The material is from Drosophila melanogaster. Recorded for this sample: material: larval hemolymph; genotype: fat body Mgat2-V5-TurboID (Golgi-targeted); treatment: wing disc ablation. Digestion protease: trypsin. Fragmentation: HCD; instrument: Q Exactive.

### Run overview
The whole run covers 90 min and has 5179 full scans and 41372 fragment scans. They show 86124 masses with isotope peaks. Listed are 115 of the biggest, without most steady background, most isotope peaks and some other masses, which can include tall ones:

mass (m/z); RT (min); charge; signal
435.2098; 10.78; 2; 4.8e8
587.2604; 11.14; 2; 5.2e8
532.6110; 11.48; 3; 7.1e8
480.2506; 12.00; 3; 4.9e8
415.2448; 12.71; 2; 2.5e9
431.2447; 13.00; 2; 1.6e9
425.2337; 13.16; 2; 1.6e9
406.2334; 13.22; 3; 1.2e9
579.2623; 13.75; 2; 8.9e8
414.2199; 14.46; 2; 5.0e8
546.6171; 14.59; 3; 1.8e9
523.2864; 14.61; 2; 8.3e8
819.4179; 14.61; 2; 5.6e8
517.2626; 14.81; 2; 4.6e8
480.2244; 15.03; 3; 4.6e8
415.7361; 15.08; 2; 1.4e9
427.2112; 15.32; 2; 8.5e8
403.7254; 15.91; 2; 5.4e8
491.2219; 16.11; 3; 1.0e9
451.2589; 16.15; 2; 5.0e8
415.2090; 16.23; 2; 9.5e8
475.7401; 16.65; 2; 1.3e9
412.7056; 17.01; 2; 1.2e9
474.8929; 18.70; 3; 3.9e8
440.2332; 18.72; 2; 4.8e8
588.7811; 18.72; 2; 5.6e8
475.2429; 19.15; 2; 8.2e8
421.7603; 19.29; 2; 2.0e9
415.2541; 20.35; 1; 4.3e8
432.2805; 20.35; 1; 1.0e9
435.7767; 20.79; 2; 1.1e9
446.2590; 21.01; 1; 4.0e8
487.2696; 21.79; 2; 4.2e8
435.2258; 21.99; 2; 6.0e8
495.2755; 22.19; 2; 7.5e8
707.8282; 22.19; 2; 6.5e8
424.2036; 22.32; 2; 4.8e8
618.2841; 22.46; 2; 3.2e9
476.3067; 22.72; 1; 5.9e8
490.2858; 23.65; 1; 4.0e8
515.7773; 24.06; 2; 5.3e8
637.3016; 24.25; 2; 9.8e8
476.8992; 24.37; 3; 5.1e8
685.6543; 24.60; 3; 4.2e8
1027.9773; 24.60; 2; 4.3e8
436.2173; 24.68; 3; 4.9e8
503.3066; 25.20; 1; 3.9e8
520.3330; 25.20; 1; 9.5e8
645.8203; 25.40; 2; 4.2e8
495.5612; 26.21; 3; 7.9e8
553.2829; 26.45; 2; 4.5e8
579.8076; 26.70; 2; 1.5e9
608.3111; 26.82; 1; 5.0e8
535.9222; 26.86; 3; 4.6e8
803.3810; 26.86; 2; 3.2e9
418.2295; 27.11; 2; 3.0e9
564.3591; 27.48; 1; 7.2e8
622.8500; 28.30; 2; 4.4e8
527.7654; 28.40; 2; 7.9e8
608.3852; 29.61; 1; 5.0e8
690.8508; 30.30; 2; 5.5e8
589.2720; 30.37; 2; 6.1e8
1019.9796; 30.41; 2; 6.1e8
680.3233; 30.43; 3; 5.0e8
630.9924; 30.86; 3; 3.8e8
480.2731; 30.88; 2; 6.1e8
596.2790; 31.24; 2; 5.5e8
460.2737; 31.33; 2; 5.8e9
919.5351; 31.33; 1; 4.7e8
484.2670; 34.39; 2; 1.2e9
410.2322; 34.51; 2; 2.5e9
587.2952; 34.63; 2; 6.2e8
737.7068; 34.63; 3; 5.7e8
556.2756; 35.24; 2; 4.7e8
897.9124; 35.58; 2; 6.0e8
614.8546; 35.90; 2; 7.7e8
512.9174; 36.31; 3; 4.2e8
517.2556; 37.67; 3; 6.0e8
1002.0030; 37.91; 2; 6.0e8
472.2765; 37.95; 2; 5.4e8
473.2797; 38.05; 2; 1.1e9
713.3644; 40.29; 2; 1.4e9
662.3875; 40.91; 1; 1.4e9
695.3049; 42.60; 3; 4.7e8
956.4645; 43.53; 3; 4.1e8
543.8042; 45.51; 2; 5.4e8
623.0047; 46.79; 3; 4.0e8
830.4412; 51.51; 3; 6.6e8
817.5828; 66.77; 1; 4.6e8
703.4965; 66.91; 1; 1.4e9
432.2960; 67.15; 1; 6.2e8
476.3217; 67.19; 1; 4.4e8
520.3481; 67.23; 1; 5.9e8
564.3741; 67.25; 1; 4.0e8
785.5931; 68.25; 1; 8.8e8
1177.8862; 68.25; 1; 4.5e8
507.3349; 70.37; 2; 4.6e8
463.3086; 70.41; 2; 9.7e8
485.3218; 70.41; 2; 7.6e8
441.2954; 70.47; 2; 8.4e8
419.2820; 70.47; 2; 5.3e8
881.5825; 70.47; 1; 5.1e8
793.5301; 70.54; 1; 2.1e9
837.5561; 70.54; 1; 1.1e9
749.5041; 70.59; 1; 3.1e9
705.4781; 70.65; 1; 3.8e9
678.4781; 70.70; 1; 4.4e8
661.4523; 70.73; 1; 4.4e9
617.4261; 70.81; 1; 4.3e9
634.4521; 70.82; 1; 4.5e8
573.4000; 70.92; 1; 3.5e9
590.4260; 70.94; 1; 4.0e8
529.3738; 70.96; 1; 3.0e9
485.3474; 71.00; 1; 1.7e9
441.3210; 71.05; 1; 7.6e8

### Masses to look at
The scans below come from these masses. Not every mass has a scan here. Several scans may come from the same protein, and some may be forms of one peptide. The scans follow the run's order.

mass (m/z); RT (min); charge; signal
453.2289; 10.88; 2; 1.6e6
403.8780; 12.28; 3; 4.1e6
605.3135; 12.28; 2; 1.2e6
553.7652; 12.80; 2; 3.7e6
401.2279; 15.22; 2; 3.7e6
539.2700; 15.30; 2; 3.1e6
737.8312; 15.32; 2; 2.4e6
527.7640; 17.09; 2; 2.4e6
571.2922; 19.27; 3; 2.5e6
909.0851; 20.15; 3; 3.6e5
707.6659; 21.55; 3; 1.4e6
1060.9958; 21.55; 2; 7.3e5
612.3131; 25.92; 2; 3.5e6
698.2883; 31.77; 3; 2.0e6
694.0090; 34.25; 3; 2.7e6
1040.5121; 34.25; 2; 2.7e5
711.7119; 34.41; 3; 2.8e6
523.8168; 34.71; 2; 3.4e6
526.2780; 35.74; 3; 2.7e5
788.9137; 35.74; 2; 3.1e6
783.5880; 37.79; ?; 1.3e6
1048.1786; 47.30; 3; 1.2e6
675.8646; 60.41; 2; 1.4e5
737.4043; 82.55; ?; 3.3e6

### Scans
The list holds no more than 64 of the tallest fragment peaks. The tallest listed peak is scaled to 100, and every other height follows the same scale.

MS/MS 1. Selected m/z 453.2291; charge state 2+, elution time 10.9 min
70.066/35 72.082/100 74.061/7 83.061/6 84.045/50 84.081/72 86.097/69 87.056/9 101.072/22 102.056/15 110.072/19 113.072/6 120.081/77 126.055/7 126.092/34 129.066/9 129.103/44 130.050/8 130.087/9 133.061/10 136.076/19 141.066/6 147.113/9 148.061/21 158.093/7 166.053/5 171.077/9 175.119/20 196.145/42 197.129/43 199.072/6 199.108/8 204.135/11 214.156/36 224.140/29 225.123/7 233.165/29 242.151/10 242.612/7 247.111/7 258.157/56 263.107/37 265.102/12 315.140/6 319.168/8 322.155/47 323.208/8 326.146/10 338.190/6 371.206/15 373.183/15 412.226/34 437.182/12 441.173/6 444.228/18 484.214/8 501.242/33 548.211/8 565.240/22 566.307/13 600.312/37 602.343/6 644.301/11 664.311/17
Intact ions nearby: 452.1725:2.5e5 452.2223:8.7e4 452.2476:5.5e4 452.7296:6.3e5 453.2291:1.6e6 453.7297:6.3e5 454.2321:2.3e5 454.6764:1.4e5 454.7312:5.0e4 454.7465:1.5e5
Peaks accounted for: 175.119 y1; 322.155 y2; 437.182 y3; 565.240 y4; 664.311 y5; 242.151 b2; 158.093 y1-NH3; 258.157 y2-CH4SO; 373.183 y3-CH4SO; 501.242 y4-CH4SO; 548.211 y4-NH3; 600.312 y5-CH4SO; 224.140 b2-H2O; 225.123 b2-NH3; 323.208 b3-H2O; 101.072 a1; 214.156 a2; 444.228 parent-H2O++; 72.082 imm(V); 84.045 imm(Q-NH3); 86.097 imm(L/I)
Leading candidate: QLVQDM(+15.99)R (prob. 0.99)
Protein: Tiggrin (Tig, Q9VMD9)

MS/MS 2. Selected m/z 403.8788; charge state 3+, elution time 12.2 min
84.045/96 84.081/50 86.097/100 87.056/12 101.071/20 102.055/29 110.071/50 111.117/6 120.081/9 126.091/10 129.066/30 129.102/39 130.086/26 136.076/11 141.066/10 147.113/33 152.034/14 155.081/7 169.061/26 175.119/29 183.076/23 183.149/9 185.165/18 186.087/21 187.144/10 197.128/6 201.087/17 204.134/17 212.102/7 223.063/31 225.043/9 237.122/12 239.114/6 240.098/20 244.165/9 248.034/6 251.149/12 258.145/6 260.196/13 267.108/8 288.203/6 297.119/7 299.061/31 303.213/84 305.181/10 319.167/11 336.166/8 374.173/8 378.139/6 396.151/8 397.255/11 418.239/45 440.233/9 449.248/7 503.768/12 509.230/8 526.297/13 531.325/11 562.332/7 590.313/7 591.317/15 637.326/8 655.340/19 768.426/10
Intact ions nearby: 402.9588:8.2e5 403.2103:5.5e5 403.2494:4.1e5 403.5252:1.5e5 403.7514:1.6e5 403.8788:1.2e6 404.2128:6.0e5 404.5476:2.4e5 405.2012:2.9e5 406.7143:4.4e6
Peaks accounted for: 147.113 y1; 260.196 y2; 397.255 y3; 526.297 y4; 655.340 y5; 768.426 y6; 186.087 b2; 129.102 y1-H2O; 130.086 y1-NH3; 637.326 y5-H2O; 319.167 y5-H2O++; 440.233 y7-NH3++; 503.768 y8-H2O++; 169.061 b2-NH3; 297.119 b3-NH3; 378.139 internal EEH-H2O; 396.151 internal EEH; 84.045 imm(E-H2O); 84.081 imm(K-NH3); 86.097 imm(L/I); 101.071 imm(Q); 102.055 imm(E); 110.071 imm(H)
Leading candidate: GQQQLEEHIK (prob. 0.99)
Protein: Tiggrin (Tig, Q9VMD9)

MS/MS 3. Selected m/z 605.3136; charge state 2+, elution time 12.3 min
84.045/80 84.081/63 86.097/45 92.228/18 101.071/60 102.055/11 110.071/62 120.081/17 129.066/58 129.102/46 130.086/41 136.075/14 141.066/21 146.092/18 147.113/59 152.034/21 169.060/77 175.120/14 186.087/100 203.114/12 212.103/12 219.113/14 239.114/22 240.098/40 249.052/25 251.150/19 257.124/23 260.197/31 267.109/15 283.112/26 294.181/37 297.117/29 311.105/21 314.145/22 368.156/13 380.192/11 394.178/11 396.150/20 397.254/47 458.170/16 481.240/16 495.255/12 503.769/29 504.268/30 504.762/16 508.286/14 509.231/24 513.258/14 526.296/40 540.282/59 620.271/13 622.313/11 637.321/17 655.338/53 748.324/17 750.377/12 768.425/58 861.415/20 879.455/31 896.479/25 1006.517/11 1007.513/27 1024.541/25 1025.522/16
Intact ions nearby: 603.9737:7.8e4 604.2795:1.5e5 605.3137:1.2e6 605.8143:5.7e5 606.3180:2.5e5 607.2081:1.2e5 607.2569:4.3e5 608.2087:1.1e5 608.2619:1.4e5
Same neutral mass as scan 2, in a different charge state and at about the same time. The peaks in common include that scan's b2, y1, y2, y3, y4, y5 and y6.
Peaks accounted for: 147.113 y1; 260.197 y2; 397.254 y3; 526.296 y4; 655.338 y5; 768.425 y6; 896.479 y7; 1024.541 y8; 186.087 b2; 314.145 b3; 129.102 y1-H2O; 130.086 y1-NH3; 508.286 y4-H2O; 879.455 y7-NH3; 1007.513 y8-NH3; 503.769 y8-H2O++; 169.060 b2-NH3; 297.117 b3-NH3; 239.114 internal EH-CO; 251.150 internal HI; 257.124 internal QQ; 267.109 internal EH; 380.192 internal EHI; 396.150 internal EEH; 509.231 internal LEEH; 84.045 imm(E-H2O); 84.081 imm(K-NH3); 86.097 imm(L/I); 101.071 imm(Q); 102.055 imm(E); 110.071 imm(H); 504.268 y8-H2O++ 13C
Leading candidate: GQQQLEEHIK (prob. 0.99)
Protein: Tiggrin (Tig, Q9VMD9)

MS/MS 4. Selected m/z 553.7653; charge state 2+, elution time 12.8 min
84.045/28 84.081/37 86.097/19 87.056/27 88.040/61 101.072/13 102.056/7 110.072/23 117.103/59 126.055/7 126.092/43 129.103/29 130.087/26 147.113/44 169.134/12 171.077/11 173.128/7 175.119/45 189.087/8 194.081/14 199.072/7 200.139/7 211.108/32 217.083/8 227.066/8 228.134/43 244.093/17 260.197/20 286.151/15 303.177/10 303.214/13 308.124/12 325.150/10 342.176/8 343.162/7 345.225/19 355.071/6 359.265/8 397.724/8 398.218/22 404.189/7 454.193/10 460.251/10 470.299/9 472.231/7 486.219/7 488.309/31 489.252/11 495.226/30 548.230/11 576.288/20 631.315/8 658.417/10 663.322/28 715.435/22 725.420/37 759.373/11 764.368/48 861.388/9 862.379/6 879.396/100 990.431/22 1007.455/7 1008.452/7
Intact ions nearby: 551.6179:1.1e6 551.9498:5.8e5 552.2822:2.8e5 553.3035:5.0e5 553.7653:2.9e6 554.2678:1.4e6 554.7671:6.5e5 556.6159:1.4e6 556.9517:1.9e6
Peaks accounted for: 175.119 y1; 303.177 y2; 489.252 y3; 576.288 y4; 663.322 y5; 764.368 y6; 879.396 y7; 1007.455 y8; 228.134 b2; 343.162 b3; 286.151 y2-NH3; 472.231 y3-NH3; 861.388 y7-H2O; 990.431 y8-NH3; 495.226 y8-H2O++; 211.108 b2-NH3; 325.150 b3-H2O; 200.139 a2; 84.045 imm(Q-NH3); 88.040 imm(D); 101.072 imm(Q); 1008.452 y8 13C
Leading candidate: VQDTSSWQR (prob. 0.99)
Protein: Tiggrin (Tig, Q9VMD9)

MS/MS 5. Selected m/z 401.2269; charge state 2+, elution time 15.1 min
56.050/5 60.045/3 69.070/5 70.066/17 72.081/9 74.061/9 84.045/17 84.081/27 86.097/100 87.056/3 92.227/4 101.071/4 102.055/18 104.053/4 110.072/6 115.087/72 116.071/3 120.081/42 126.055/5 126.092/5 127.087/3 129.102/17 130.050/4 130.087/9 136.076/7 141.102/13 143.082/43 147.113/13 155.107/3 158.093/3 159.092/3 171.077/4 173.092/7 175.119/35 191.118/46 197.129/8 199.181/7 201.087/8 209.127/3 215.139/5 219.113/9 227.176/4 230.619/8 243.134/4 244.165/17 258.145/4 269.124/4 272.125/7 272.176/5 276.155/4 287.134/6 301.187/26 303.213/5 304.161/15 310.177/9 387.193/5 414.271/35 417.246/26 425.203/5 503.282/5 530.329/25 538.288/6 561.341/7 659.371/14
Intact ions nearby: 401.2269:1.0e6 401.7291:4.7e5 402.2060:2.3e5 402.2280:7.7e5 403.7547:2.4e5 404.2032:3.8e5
Peaks accounted for: 175.119 y1; 304.161 y2; 417.246 y3; 530.329 y4; 659.371 y5; 143.082 b2; 272.125 b3; 158.093 y1-NH3; 287.134 y2-NH3; 115.087 a2; 173.092 internal AE-CO; 199.181 internal LL-CO; 201.087 internal AE; 215.139 internal EL-CO; 227.176 internal LL; 243.134 internal EL; 84.045 imm(E-H2O); 86.097 imm(L/I); 102.055 imm(E)
Leading candidate: AAELLER (prob. 0.75) or other (prob. 0.25)
Protein: Tiggrin (Tig, Q9VMD9), if the peptide is right

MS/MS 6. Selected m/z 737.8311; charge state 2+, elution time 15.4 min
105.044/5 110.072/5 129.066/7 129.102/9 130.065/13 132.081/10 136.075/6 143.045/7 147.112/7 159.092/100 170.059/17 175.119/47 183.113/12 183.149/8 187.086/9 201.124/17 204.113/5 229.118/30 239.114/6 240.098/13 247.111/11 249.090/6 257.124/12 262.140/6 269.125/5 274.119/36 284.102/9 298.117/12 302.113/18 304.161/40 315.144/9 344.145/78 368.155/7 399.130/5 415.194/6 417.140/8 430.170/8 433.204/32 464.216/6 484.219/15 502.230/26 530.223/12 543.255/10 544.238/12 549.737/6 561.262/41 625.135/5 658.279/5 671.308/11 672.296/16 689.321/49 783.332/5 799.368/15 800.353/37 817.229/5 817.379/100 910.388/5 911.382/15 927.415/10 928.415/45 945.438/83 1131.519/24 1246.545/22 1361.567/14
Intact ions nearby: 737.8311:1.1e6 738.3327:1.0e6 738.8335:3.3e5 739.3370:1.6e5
Peaks accounted for: 175.119 y1; 304.161 y2; 433.204 y3; 561.262 y4; 689.321 y5; 817.379 y6; 945.438 y7; 1131.519 y8; 1246.545 y9; 1361.567 y10; 229.118 b2; 344.145 b3; 530.223 b4; 658.279 b5; 415.194 y3-H2O; 543.255 y4-H2O; 544.238 y4-NH3; 671.308 y5-H2O; 672.296 y5-NH3; 799.368 y6-H2O; 800.353 y6-NH3; 928.415 y7-NH3; 464.216 y7-H2O++; 201.124 a2; 502.230 a4; 257.124 internal QQ; 274.119 internal DW-CO; 302.113 internal DW; 315.144 internal WQ; 417.140 internal DDW; 430.170 internal DWQ; 159.092 imm(W)
Leading candidate: LDDWQQQQEER (prob. 0.99)
Protein: Tiggrin (Tig, Q9VMD9)

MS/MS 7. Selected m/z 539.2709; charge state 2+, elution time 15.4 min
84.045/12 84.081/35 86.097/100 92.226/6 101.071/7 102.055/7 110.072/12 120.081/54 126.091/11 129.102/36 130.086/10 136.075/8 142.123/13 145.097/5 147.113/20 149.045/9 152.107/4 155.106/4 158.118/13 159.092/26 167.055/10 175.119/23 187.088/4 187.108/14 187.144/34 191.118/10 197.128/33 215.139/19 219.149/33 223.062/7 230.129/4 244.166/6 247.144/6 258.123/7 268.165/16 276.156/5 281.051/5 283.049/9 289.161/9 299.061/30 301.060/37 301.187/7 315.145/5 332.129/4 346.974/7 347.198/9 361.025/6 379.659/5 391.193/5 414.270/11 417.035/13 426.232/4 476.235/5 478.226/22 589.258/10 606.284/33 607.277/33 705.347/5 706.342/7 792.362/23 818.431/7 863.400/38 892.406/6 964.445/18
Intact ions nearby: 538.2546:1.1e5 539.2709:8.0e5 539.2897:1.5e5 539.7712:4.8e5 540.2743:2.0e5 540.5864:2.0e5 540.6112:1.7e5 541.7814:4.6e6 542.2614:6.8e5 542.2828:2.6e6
Peaks accounted for: 175.119 y1; 391.193 y3; 478.226 y4; 606.284 y5; 792.362 y6; 863.400 y7; 964.445 y8; 215.139 b2; 589.258 y5-NH3; 197.128 b2-H2O; 268.165 b3-H2O; 187.144 a2; 230.129 internal AW-CO; 258.123 internal AW; 315.145 internal WQ; 84.045 imm(E-H2O); 86.097 imm(L/I); 101.071 imm(Q); 102.055 imm(E); 159.092 imm(W)
Leading candidate: ITAWQSSER (prob. 0.99)
Protein: Tiggrin (Tig, Q9VMD9)

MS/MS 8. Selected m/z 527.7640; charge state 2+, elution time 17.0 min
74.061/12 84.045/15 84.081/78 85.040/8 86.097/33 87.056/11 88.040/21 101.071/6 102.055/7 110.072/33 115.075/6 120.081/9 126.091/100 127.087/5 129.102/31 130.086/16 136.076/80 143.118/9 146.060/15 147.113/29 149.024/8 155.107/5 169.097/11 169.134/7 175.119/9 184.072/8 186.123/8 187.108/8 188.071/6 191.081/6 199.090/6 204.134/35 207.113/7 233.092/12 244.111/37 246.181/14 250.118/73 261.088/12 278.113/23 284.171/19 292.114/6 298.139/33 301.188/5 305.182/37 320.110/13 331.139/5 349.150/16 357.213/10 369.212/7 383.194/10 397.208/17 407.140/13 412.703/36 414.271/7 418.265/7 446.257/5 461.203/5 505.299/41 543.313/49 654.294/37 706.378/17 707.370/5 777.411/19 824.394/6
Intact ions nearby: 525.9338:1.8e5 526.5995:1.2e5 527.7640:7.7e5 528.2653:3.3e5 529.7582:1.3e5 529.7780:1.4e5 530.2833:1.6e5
Peaks accounted for: 147.113 y1; 246.181 y2; 446.257 y4; 543.313 y5; 706.378 y6; 777.411 y7; 278.113 b2; 349.150 b3; 129.102 y1-H2O; 130.086 y1-NH3; 357.213 y3-H2O; 261.088 b2-NH3; 331.139 b3-H2O; 87.056 a1; 250.118 a2; 298.139 internal PAE; 397.208 internal PAEV; 461.203 internal YPAE; 84.045 imm(E-H2O); 84.081 imm(K-NH3); 102.055 imm(E); 136.076 imm(Y)
Leading candidate: NYAYPAEVK (prob. 0.99)
Protein: Tiggrin (Tig, Q9VMD9)

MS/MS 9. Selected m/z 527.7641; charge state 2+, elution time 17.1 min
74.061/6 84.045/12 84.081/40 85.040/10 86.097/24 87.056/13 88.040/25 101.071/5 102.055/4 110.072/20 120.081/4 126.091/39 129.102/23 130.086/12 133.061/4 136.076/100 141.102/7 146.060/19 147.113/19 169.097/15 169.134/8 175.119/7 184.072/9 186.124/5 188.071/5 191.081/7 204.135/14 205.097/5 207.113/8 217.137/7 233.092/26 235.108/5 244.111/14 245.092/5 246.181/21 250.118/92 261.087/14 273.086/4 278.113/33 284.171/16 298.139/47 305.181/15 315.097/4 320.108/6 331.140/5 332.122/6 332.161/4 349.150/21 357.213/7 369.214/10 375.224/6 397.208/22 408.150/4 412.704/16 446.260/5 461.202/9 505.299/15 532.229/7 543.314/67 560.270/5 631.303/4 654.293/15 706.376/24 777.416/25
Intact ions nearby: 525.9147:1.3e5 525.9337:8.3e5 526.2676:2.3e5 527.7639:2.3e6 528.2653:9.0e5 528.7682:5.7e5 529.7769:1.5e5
The same precursor as scan 8 and at about the same time. Shared peaks include scan 8's b2, b3, y1, y2, y4, y5, y6 and y7.
Peaks accounted for: 147.113 y1; 246.181 y2; 375.224 y3; 446.260 y4; 543.314 y5; 706.376 y6; 777.416 y7; 278.113 b2; 349.150 b3; 129.102 y1-H2O; 130.086 y1-NH3; 357.213 y3-H2O; 261.087 b2-NH3; 331.140 b3-H2O; 332.122 b3-NH3; 87.056 a1; 250.118 a2; 141.102 internal PA-CO; 169.097 internal PA; 207.113 internal YA-CO; 235.108 internal YA; 298.139 internal PAE; 332.161 internal AYP; 397.208 internal PAEV; 461.202 internal YPAE; 84.045 imm(E-H2O); 84.081 imm(K-NH3); 102.055 imm(E); 136.076 imm(Y)
Leading candidate: NYAYPAEVK (prob. 0.99)
Protein: Tiggrin (Tig, Q9VMD9)

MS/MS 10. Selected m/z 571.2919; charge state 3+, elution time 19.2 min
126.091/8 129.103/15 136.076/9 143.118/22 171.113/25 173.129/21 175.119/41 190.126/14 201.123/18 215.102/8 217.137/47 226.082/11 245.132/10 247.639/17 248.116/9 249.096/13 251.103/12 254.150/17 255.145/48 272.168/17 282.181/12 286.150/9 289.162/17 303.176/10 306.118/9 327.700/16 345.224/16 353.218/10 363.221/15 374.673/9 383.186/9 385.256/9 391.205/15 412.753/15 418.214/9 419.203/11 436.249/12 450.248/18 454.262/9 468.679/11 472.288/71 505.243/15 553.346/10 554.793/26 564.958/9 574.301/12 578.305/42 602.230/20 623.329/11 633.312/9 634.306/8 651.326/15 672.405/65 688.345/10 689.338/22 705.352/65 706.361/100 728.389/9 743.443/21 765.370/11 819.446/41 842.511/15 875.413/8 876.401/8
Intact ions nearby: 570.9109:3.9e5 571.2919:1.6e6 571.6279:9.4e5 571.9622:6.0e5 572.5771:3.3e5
Peaks accounted for: 175.119 y1; 303.176 y2; 450.248 y3; 578.305 y4; 706.361 y5; 819.446 y6; 651.326 b6; 765.370 b7; 383.186 b7++; 705.352 b12++; 286.150 y2-NH3; 689.338 y5-NH3; 248.116 b2-H2O; 249.096 b2-NH3; 306.118 b3-NH3; 418.214 b4-H2O; 419.203 b4-NH3; 505.243 b5-H2O; 633.312 b6-H2O; 634.306 b6-NH3; 374.673 b7-NH3++; 875.413 b8-H2O; 876.401 b8-NH3; 623.329 a6
Leading candidate: QHGISQNQLQQFQR (prob. 0.99)
Protein: Tiggrin (Tig, Q9VMD9)

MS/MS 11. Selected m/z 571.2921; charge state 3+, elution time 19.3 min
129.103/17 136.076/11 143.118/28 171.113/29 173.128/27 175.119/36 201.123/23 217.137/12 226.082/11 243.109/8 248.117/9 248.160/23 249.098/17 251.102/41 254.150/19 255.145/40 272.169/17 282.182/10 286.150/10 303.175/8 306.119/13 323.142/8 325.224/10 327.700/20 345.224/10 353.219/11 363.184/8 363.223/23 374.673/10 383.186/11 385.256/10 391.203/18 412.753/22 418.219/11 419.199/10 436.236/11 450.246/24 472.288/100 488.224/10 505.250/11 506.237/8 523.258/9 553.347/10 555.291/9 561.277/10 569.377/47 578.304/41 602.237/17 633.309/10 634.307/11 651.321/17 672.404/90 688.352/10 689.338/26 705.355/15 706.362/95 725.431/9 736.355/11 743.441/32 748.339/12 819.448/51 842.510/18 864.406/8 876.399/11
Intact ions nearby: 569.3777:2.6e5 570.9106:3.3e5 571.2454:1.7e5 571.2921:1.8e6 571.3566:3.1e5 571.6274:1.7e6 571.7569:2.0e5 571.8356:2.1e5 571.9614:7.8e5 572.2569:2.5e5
The same precursor as scan 10 and at about the same time. Shared peaks include that scan's b7++, b12++, y1, y2, y3, y4, y5 and y6.
Peaks accounted for: 175.119 y1; 303.175 y2; 450.246 y3; 578.304 y4; 706.362 y5; 819.448 y6; 323.142 b3; 523.258 b5; 651.321 b6; 383.186 b7++; 705.355 b12++; 286.150 y2-NH3; 561.277 y4-NH3; 689.338 y5-NH3; 248.117 b2-H2O; 249.098 b2-NH3; 306.119 b3-NH3; 418.219 b4-H2O; 419.199 b4-NH3; 505.250 b5-H2O; 506.237 b5-NH3; 633.309 b6-H2O; 748.339 b7-NH3; 374.673 b7-NH3++; 876.399 b8-NH3
Leading candidate: QHGISQNQLQQFQR (prob. 0.99)
Protein: Tiggrin (Tig, Q9VMD9)

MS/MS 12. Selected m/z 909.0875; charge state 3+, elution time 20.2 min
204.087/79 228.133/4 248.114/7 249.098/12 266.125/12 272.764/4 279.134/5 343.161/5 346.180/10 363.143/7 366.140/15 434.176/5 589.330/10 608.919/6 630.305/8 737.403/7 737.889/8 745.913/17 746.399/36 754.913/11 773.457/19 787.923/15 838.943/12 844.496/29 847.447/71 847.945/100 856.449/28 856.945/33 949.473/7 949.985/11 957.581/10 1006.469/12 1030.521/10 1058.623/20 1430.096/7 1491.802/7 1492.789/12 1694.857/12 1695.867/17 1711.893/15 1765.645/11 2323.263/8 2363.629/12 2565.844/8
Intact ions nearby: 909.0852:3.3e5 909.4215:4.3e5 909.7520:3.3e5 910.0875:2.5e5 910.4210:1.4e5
Peaks accounted for: 589.330 y5; 773.457 y7; 844.496 y8; 957.581 y9; 1058.623 y10; 266.125 b2; 248.114 b2-H2O; 249.098 b2-NH3; 363.143 b3-NH3; 434.176 b4-NH3; 204.087 ox HexNAc; 366.140 ox HexHexNAc; 754.913 Y0++; 856.449 Y1++; 1711.893 Y1; 856.945 Y1++ 13C
Leading candidate: QHN(+1216.42)ATIAALQNSIK (prob. 0.90)
Protein: Tiggrin (Tig, Q9VMD9)

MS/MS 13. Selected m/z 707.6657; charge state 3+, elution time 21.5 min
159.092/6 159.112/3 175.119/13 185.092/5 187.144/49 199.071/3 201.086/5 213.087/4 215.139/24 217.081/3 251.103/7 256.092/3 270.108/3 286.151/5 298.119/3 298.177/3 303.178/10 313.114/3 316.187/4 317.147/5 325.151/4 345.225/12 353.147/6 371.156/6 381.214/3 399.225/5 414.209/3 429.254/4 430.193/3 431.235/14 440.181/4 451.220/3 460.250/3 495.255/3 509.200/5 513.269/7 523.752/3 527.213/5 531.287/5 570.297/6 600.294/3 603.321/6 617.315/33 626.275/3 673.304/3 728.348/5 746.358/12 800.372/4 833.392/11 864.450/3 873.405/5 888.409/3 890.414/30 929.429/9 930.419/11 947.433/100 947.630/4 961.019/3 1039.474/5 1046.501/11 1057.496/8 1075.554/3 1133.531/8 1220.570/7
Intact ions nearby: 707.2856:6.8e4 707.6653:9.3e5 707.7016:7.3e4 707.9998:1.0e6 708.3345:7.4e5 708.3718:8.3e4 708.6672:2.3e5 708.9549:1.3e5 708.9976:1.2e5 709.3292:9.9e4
Peaks accounted for: 175.119 y1; 303.178 y2; 431.235 y3; 617.315 y4; 746.358 y5; 833.392 y6; 890.414 y7; 947.433 y8; 1046.501 y9; 523.752 y9++; 1133.531 y10; 1220.570 y11; 215.139 b2; 316.187 b3; 800.372 b8; 286.151 y2-NH3; 414.209 y3-NH3; 600.294 y4-NH3; 728.348 y5-H2O; 929.429 y8-H2O; 298.177 b3-H2O; 399.225 b4-H2O; 513.269 b5-H2O; 187.144 a2; 185.092 internal PD-CO; 199.071 internal SE-H2O; 213.087 internal PD; 217.081 internal SE; 270.108 internal PDG; 317.147 internal TTN; 371.156 internal PDGT; 159.092 imm(W)
Leading candidate: TITTNPDGTSSVGGSEWQQR (prob. 0.99)
Protein: Tiggrin (Tig, Q9VMD9)

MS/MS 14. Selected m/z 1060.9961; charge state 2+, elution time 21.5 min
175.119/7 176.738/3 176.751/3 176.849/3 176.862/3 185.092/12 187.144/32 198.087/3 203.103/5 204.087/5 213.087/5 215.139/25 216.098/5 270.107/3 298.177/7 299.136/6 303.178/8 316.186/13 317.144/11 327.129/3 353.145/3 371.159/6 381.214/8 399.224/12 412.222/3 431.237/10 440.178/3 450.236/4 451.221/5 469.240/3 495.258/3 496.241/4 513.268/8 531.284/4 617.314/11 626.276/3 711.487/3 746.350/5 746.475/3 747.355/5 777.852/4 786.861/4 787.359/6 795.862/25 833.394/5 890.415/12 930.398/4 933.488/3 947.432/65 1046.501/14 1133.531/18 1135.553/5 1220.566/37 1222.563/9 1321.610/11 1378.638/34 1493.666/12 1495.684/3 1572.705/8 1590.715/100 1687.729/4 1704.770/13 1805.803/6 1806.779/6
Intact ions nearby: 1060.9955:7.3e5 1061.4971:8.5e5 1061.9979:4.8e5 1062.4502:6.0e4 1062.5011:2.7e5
The same neutral mass as scan 13, at another charge and at about the same time. The peaks in common include that scan's y4, y5, y6, y7, y8, y9, y10 and y11.
Peaks accounted for: 175.119 y1; 303.178 y2; 431.237 y3; 617.314 y4; 746.350 y5; 833.394 y6; 890.415 y7; 947.432 y8; 1046.501 y9; 1133.531 y10; 1220.566 y11; 1321.610 y12; 1378.638 y13; 1493.666 y14; 1590.715 y15; 795.862 y15++; 1704.770 y16; 1805.803 y17; 215.139 b2; 316.186 b3; 531.284 b5; 930.398 y8-NH3; 1572.705 y15-H2O; 786.861 y15-H2O++; 1687.729 y16-NH3; 298.177 b3-H2O; 399.224 b4-H2O; 513.268 b5-H2O; 187.144 a2; 185.092 internal PD-CO; 198.087 internal TN-H2O; 203.103 internal TT; 213.087 internal PD; 216.098 internal TN; 270.107 internal PDG; 299.136 internal TTN-H2O; 317.144 internal TTN; 327.129 internal NPD; 371.159 internal PDGT; 787.359 y15-H2O++ 13C
Leading candidate: TITTNPDGTSSVGGSEWQQR (prob. 0.99)
Protein: Tiggrin (Tig, Q9VMD9)

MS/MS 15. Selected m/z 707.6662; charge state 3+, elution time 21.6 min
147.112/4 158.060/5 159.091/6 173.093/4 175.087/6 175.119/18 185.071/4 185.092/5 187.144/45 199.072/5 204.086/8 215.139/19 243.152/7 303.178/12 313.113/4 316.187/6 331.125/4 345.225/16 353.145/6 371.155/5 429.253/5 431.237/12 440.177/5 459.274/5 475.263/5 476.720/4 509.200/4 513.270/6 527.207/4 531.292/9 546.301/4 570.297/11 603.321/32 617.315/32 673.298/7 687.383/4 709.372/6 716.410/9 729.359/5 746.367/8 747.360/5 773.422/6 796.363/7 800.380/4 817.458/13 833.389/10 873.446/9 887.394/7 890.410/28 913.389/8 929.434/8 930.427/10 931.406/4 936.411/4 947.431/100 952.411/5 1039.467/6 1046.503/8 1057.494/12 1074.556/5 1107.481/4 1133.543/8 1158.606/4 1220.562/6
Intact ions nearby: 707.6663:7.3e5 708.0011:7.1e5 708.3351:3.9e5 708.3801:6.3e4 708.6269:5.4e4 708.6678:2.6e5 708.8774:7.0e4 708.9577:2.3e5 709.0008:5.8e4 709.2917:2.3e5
The same neutral mass as scan 14, at another charge and at about the same time. Recurring here: that scan's y4, y5, y6, y7, y8, y9, y10 and y11.
Peaks accounted for: 175.119 y1; 303.178 y2; 431.237 y3; 617.315 y4; 746.367 y5; 833.389 y6; 890.410 y7; 947.431 y8; 1046.503 y9; 1133.543 y10; 1220.562 y11; 215.139 b2; 316.187 b3; 800.380 b8; 513.270 b5-H2O; 187.144 a2; 331.125 internal GGSE; 371.155 internal PDGT; 159.091 imm(W)
Leading candidate: TITTNPDGTSSVGGSEWQQR (prob. 0.99)
Protein: Tiggrin (Tig, Q9VMD9)

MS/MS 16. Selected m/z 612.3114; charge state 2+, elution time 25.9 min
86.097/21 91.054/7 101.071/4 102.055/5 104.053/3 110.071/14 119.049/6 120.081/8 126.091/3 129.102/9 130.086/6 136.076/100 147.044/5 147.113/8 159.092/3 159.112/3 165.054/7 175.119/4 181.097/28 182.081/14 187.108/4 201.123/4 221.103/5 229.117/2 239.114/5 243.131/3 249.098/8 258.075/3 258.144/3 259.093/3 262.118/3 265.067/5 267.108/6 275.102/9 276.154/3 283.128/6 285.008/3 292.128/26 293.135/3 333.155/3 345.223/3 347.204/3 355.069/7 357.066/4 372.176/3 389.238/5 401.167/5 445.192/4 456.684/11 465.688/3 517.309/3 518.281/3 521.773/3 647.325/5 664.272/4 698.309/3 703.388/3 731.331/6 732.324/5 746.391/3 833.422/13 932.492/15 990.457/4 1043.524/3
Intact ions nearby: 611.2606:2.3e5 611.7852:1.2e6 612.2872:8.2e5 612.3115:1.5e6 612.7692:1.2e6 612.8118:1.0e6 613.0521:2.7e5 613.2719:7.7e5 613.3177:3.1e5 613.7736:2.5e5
Peaks accounted for: 147.113 y1; 276.154 y2; 389.238 y3; 518.281 y4; 647.325 y5; 746.391 y6; 833.422 y7; 932.492 y8; 292.128 b2; 129.102 y1-H2O; 130.086 y1-NH3; 258.144 y2-H2O; 1043.524 y9-NH3; 521.773 y9-H2O++; 275.102 b2-NH3; 159.112 internal VS-CO; 187.108 internal VS; 201.123 internal VE-CO; 229.117 internal VE; 243.131 internal EL; 259.093 internal EE; 372.176 internal EEL; 445.192 internal SVEE; 86.097 imm(L/I); 101.071 imm(Q); 102.055 imm(E); 136.076 imm(Y)
Leading candidate: YQVSVEELEK (prob. 0.99)
Protein: Tiggrin (Tig, Q9VMD9)

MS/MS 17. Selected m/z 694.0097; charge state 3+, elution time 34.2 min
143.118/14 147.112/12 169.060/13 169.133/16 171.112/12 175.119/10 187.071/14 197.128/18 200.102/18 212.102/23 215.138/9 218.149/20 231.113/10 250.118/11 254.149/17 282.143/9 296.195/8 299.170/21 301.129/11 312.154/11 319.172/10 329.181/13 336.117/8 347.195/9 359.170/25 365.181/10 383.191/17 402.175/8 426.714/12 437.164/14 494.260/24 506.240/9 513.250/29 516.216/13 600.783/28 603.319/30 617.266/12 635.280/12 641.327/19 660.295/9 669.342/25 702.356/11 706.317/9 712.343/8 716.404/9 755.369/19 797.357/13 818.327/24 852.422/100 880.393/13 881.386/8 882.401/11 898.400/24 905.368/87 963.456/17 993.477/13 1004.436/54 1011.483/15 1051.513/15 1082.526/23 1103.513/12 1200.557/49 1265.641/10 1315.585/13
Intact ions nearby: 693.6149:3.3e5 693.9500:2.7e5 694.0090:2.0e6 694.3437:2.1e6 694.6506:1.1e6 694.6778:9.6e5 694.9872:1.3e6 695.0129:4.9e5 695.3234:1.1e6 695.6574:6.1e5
Peaks accounted for: 147.112 y1; 218.149 y2; 347.195 y3; 494.260 y4; 641.327 y5; 755.369 y6; 852.422 y7; 426.714 y7++; 1051.513 y9; 1265.641 y11; 187.071 b2; 329.181 y3-H2O; 963.456 y8-NH3; 169.060 b2-H2O; 282.143 b3-H2O; 383.191 b4-H2O; 660.295 b6-H2O; 797.357 b7-H2O; 898.400 b8-H2O; 1011.483 b9-H2O; 1082.526 b10-H2O; 359.170 internal PNF; 402.175 internal YHT; 506.240 internal PNFF; 516.216 internal TNYH; 635.280 internal PNFFE; 706.317 internal PNFFEA
Leading candidate: EGITNYHTIAQPNFFEAK (prob. 0.99)
Protein: Tiggrin (Tig, Q9VMD9)

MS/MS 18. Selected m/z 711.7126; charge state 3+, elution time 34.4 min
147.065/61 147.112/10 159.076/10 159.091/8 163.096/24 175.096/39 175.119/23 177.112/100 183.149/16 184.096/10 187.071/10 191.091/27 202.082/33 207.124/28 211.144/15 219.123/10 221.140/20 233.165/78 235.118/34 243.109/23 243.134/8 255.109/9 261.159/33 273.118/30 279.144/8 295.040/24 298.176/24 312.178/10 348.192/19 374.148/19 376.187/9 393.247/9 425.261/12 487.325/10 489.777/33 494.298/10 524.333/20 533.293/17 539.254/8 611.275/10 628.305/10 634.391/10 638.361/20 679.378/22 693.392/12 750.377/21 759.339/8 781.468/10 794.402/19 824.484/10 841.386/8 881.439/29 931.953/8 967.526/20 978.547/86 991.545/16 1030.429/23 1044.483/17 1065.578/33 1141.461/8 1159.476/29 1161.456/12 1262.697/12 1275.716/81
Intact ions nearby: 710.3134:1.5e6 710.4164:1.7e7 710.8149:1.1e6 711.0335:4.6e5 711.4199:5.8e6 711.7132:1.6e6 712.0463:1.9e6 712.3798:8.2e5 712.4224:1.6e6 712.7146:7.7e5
Peaks accounted for: 175.119 y1; 312.178 y2; 425.261 y3; 524.333 y4; 978.547 y9; 489.777 y9++; 1065.578 y10; 533.293 y10++; 1275.716 y12; 638.361 y12++; 202.082 b2; 273.118 b3; 628.305 b6; 759.339 b7; 679.378 y13-NH3++; 255.109 b3-H2O; 611.275 b6-NH3; 841.386 b8-NH3; 298.176 internal PLS; 374.148 internal NQM
Leading candidate: NSALNQMVPLSPGSNVVIHR (prob. 0.99)
Protein: Tiggrin (Tig, Q9VMD9)

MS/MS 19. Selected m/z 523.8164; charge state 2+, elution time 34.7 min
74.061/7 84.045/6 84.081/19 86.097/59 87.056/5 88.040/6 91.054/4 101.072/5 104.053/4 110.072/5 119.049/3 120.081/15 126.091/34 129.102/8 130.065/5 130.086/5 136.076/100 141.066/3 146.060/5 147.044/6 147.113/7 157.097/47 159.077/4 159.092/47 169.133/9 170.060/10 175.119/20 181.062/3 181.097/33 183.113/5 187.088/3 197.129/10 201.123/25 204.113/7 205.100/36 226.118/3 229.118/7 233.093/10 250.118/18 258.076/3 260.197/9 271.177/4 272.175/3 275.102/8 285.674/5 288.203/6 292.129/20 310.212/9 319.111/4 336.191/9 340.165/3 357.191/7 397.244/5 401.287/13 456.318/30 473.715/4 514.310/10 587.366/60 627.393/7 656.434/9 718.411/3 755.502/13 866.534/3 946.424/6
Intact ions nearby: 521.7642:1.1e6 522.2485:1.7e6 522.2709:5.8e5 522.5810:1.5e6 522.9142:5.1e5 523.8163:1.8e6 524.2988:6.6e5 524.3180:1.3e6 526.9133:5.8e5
Peaks accounted for: 147.113 y1; 260.197 y2; 456.318 y4; 656.434 y6; 755.502 y7; 292.129 b2; 129.102 y1-H2O; 130.086 y1-NH3; 866.534 y8-NH3; 275.102 b2-NH3; 310.212 internal LPV; 397.244 internal VSLP; 84.045 imm(Q-NH3); 84.081 imm(K-NH3); 86.097 imm(L/I); 101.072 imm(Q); 136.076 imm(Y)
Leading candidate: YQVSLPVLK (prob. 0.99)
Protein: Tiggrin (Tig, Q9VMD9)

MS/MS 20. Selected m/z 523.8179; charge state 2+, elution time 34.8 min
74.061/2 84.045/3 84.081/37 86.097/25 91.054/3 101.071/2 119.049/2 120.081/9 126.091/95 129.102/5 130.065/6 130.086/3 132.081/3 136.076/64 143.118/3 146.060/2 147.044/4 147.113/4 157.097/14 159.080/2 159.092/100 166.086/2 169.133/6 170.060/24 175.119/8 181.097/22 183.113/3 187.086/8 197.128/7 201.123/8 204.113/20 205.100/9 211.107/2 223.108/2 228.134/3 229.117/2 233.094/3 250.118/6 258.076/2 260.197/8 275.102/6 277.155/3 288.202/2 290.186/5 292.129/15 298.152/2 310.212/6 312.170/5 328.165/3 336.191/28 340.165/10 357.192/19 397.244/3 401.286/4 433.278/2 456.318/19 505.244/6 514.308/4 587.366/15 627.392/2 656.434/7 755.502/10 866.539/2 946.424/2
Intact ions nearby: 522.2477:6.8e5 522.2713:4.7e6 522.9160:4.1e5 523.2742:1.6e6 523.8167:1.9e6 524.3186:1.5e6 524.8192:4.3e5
The same precursor as scan 19 and at about the same time. Recurring here: that scan's b2, y1, y2, y4, y6 and y7.
Peaks accounted for: 147.113 y1; 260.197 y2; 456.318 y4; 656.434 y6; 755.502 y7; 292.129 b2; 129.102 y1-H2O; 130.086 y1-NH3; 866.539 y8-NH3; 433.278 y8-H2O++; 275.102 b2-NH3; 310.212 internal LPV; 397.244 internal VSLP; 84.045 imm(Q-NH3); 84.081 imm(K-NH3); 86.097 imm(L/I); 101.071 imm(Q); 136.076 imm(Y)
Leading candidate: YQVSLPVLK (prob. 0.99)
Protein: Tiggrin (Tig, Q9VMD9)

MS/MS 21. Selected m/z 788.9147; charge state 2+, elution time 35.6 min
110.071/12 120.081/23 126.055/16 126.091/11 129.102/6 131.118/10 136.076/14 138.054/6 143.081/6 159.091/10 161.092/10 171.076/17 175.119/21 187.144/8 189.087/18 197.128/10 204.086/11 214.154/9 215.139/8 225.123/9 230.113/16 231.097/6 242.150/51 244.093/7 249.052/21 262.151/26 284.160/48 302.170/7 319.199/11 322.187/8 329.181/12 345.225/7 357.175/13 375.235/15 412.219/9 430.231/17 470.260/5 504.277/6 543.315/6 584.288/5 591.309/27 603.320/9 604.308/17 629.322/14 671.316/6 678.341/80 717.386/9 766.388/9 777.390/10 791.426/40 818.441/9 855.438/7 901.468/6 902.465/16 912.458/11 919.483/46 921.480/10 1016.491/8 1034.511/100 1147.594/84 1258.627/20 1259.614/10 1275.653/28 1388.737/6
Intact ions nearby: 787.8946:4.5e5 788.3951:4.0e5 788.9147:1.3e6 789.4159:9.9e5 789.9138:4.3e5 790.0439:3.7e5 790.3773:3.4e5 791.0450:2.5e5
Peaks accounted for: 175.119 y1; 262.151 y2; 375.235 y3; 504.277 y4; 591.309 y5; 678.341 y6; 791.426 y7; 919.483 y8; 1034.511 y9; 1147.594 y10; 1275.653 y11; 1388.737 y12; 189.087 b2; 302.170 b3; 430.231 b4; 543.315 b5; 901.468 y8-H2O; 902.465 y8-NH3; 1016.491 y9-H2O; 1258.627 y11-NH3; 629.322 y11-H2O++; 171.076 b2-H2O; 284.160 b3-H2O; 412.219 b4-H2O; 161.092 a2; 187.144 internal TL-CO; 197.128 internal TL-H2O; 214.154 internal LQ-CO; 215.139 internal TL; 242.150 internal LQ; 244.093 internal DQ; 329.181 internal QLS; 357.175 internal QLD; 470.260 internal LQLD
Leading candidate: STLQLDQLSSEISR (prob. 0.99)
Protein: Tiggrin (Tig, Q9VMD9)

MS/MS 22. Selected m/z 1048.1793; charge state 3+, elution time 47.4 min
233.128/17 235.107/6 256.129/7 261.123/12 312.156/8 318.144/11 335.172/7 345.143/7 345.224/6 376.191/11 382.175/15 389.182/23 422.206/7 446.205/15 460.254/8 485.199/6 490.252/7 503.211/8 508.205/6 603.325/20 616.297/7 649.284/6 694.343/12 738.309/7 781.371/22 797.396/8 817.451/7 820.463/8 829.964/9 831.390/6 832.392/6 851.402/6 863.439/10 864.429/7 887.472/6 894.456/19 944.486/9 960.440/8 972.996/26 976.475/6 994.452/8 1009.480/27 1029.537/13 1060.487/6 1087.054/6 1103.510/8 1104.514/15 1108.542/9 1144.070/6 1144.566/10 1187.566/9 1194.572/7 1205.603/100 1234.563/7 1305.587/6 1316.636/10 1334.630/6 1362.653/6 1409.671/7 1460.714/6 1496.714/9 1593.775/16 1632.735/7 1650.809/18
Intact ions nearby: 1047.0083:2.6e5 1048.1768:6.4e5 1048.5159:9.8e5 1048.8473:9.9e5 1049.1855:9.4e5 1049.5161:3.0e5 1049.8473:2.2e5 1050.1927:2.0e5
Peaks accounted for: 490.252 y4; 694.343 y6; 781.371 y7; 894.456 y8; 1009.480 y9; 1108.542 y10; 1205.603 y11; 1496.714 y13; 1593.775 y14; 797.396 y14++; 1650.809 y15; 508.205 b5; 994.452 b10; 1316.636 y12-NH3; 1409.671 y27-NH3++; 1104.514 b11-H2O; 1305.587 b13-NH3; 233.128 internal PY-CO; 261.123 internal PY; 312.156 internal PVD; 318.144 internal GPY; 345.143 internal SGAE; 389.182 internal PYQ; 446.205 internal GPYQ
Leading candidate: YSGAESASLQQTVGLGPYQPVDLSGFDEVK (prob. 0.90)
Protein: Tiggrin (Tig, Q9VMD9)

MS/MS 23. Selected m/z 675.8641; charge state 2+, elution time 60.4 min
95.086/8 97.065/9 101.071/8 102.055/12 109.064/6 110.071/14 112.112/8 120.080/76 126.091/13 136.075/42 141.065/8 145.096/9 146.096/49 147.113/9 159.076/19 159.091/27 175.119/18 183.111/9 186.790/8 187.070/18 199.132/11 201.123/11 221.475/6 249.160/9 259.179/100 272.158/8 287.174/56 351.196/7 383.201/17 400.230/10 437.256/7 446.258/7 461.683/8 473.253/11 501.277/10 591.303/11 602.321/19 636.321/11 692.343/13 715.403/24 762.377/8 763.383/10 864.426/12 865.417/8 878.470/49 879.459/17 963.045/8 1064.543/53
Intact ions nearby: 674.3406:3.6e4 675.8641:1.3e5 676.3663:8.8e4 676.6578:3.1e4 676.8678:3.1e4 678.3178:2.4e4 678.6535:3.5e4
Peaks accounted for: 175.119 y1; 400.230 y3; 501.277 y4; 602.321 y5; 715.403 y6; 878.470 y7; 1064.543 y8; 287.174 b2; 473.253 b3; 636.321 b4; 383.201 y3-NH3; 112.112 a1; 259.179 a2; 101.071 imm(Q); 120.080 imm(F); 136.075 imm(Y); 159.091 imm(W)
Leading candidate: (+26.02)-LFWYLTTPQR (prob. 0.80) or other (prob. 0.20)
Protein: Tiggrin (Tig, Q9VMD9), if the peptide is right

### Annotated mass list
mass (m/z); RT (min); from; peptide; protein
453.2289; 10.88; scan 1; QLVQDM(+15.99)R; Tig
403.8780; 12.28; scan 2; GQQQLEEHIK; Tig
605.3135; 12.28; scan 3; GQQQLEEHIK; Tig
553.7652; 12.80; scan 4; VQDTSSWQR; Tig
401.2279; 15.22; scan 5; AAELLER (uncertain); Tig, if the peptide is right
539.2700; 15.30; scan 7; ITAWQSSER; Tig
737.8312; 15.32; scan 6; LDDWQQQQEER; Tig
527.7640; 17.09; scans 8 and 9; NYAYPAEVK; Tig
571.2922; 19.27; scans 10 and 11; QHGISQNQLQQFQR; Tig
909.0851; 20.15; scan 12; QHN(+1216.42)ATIAALQNSIK; Tig
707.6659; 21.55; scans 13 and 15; TITTNPDGTSSVGGSEWQQR; Tig
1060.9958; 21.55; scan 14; TITTNPDGTSSVGGSEWQQR; Tig
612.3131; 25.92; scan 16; YQVSVEELEK; Tig
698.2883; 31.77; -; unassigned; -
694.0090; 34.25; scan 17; EGITNYHTIAQPNFFEAK; Tig
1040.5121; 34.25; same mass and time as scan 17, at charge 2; EGITNYHTIAQPNFFEAK; Tig
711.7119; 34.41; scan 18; NSALNQMVPLSPGSNVVIHR; Tig
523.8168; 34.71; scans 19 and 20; YQVSLPVLK; Tig
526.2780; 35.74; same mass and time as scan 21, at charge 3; STLQLDQLSSEISR; Tig
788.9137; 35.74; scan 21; STLQLDQLSSEISR; Tig
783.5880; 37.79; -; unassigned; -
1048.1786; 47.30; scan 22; YSGAESASLQQTVGLGPYQPVDLSGFDEVK; Tig
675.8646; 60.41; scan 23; (+26.02)-LFWYLTTPQR (uncertain); Tig, if the peptide is right
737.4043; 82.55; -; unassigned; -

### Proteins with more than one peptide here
- Scans 1, 2, 3, 4, 6, 7, 8, 9, 10, 11, 12, 13, 14, 15, 16, 17, 18, 19, 20, 21 and 22: 15 peptides of Tiggrin (Tig, Q9VMD9). These scans cover residues 93-131, 139-177, 259-278, 282-301, 344-354, 362-370, 391-399, 436-449, 503-516, 561-569, 604-613 and 626-635 of its 2188 residues. Scans 5 and 23 may belong here too.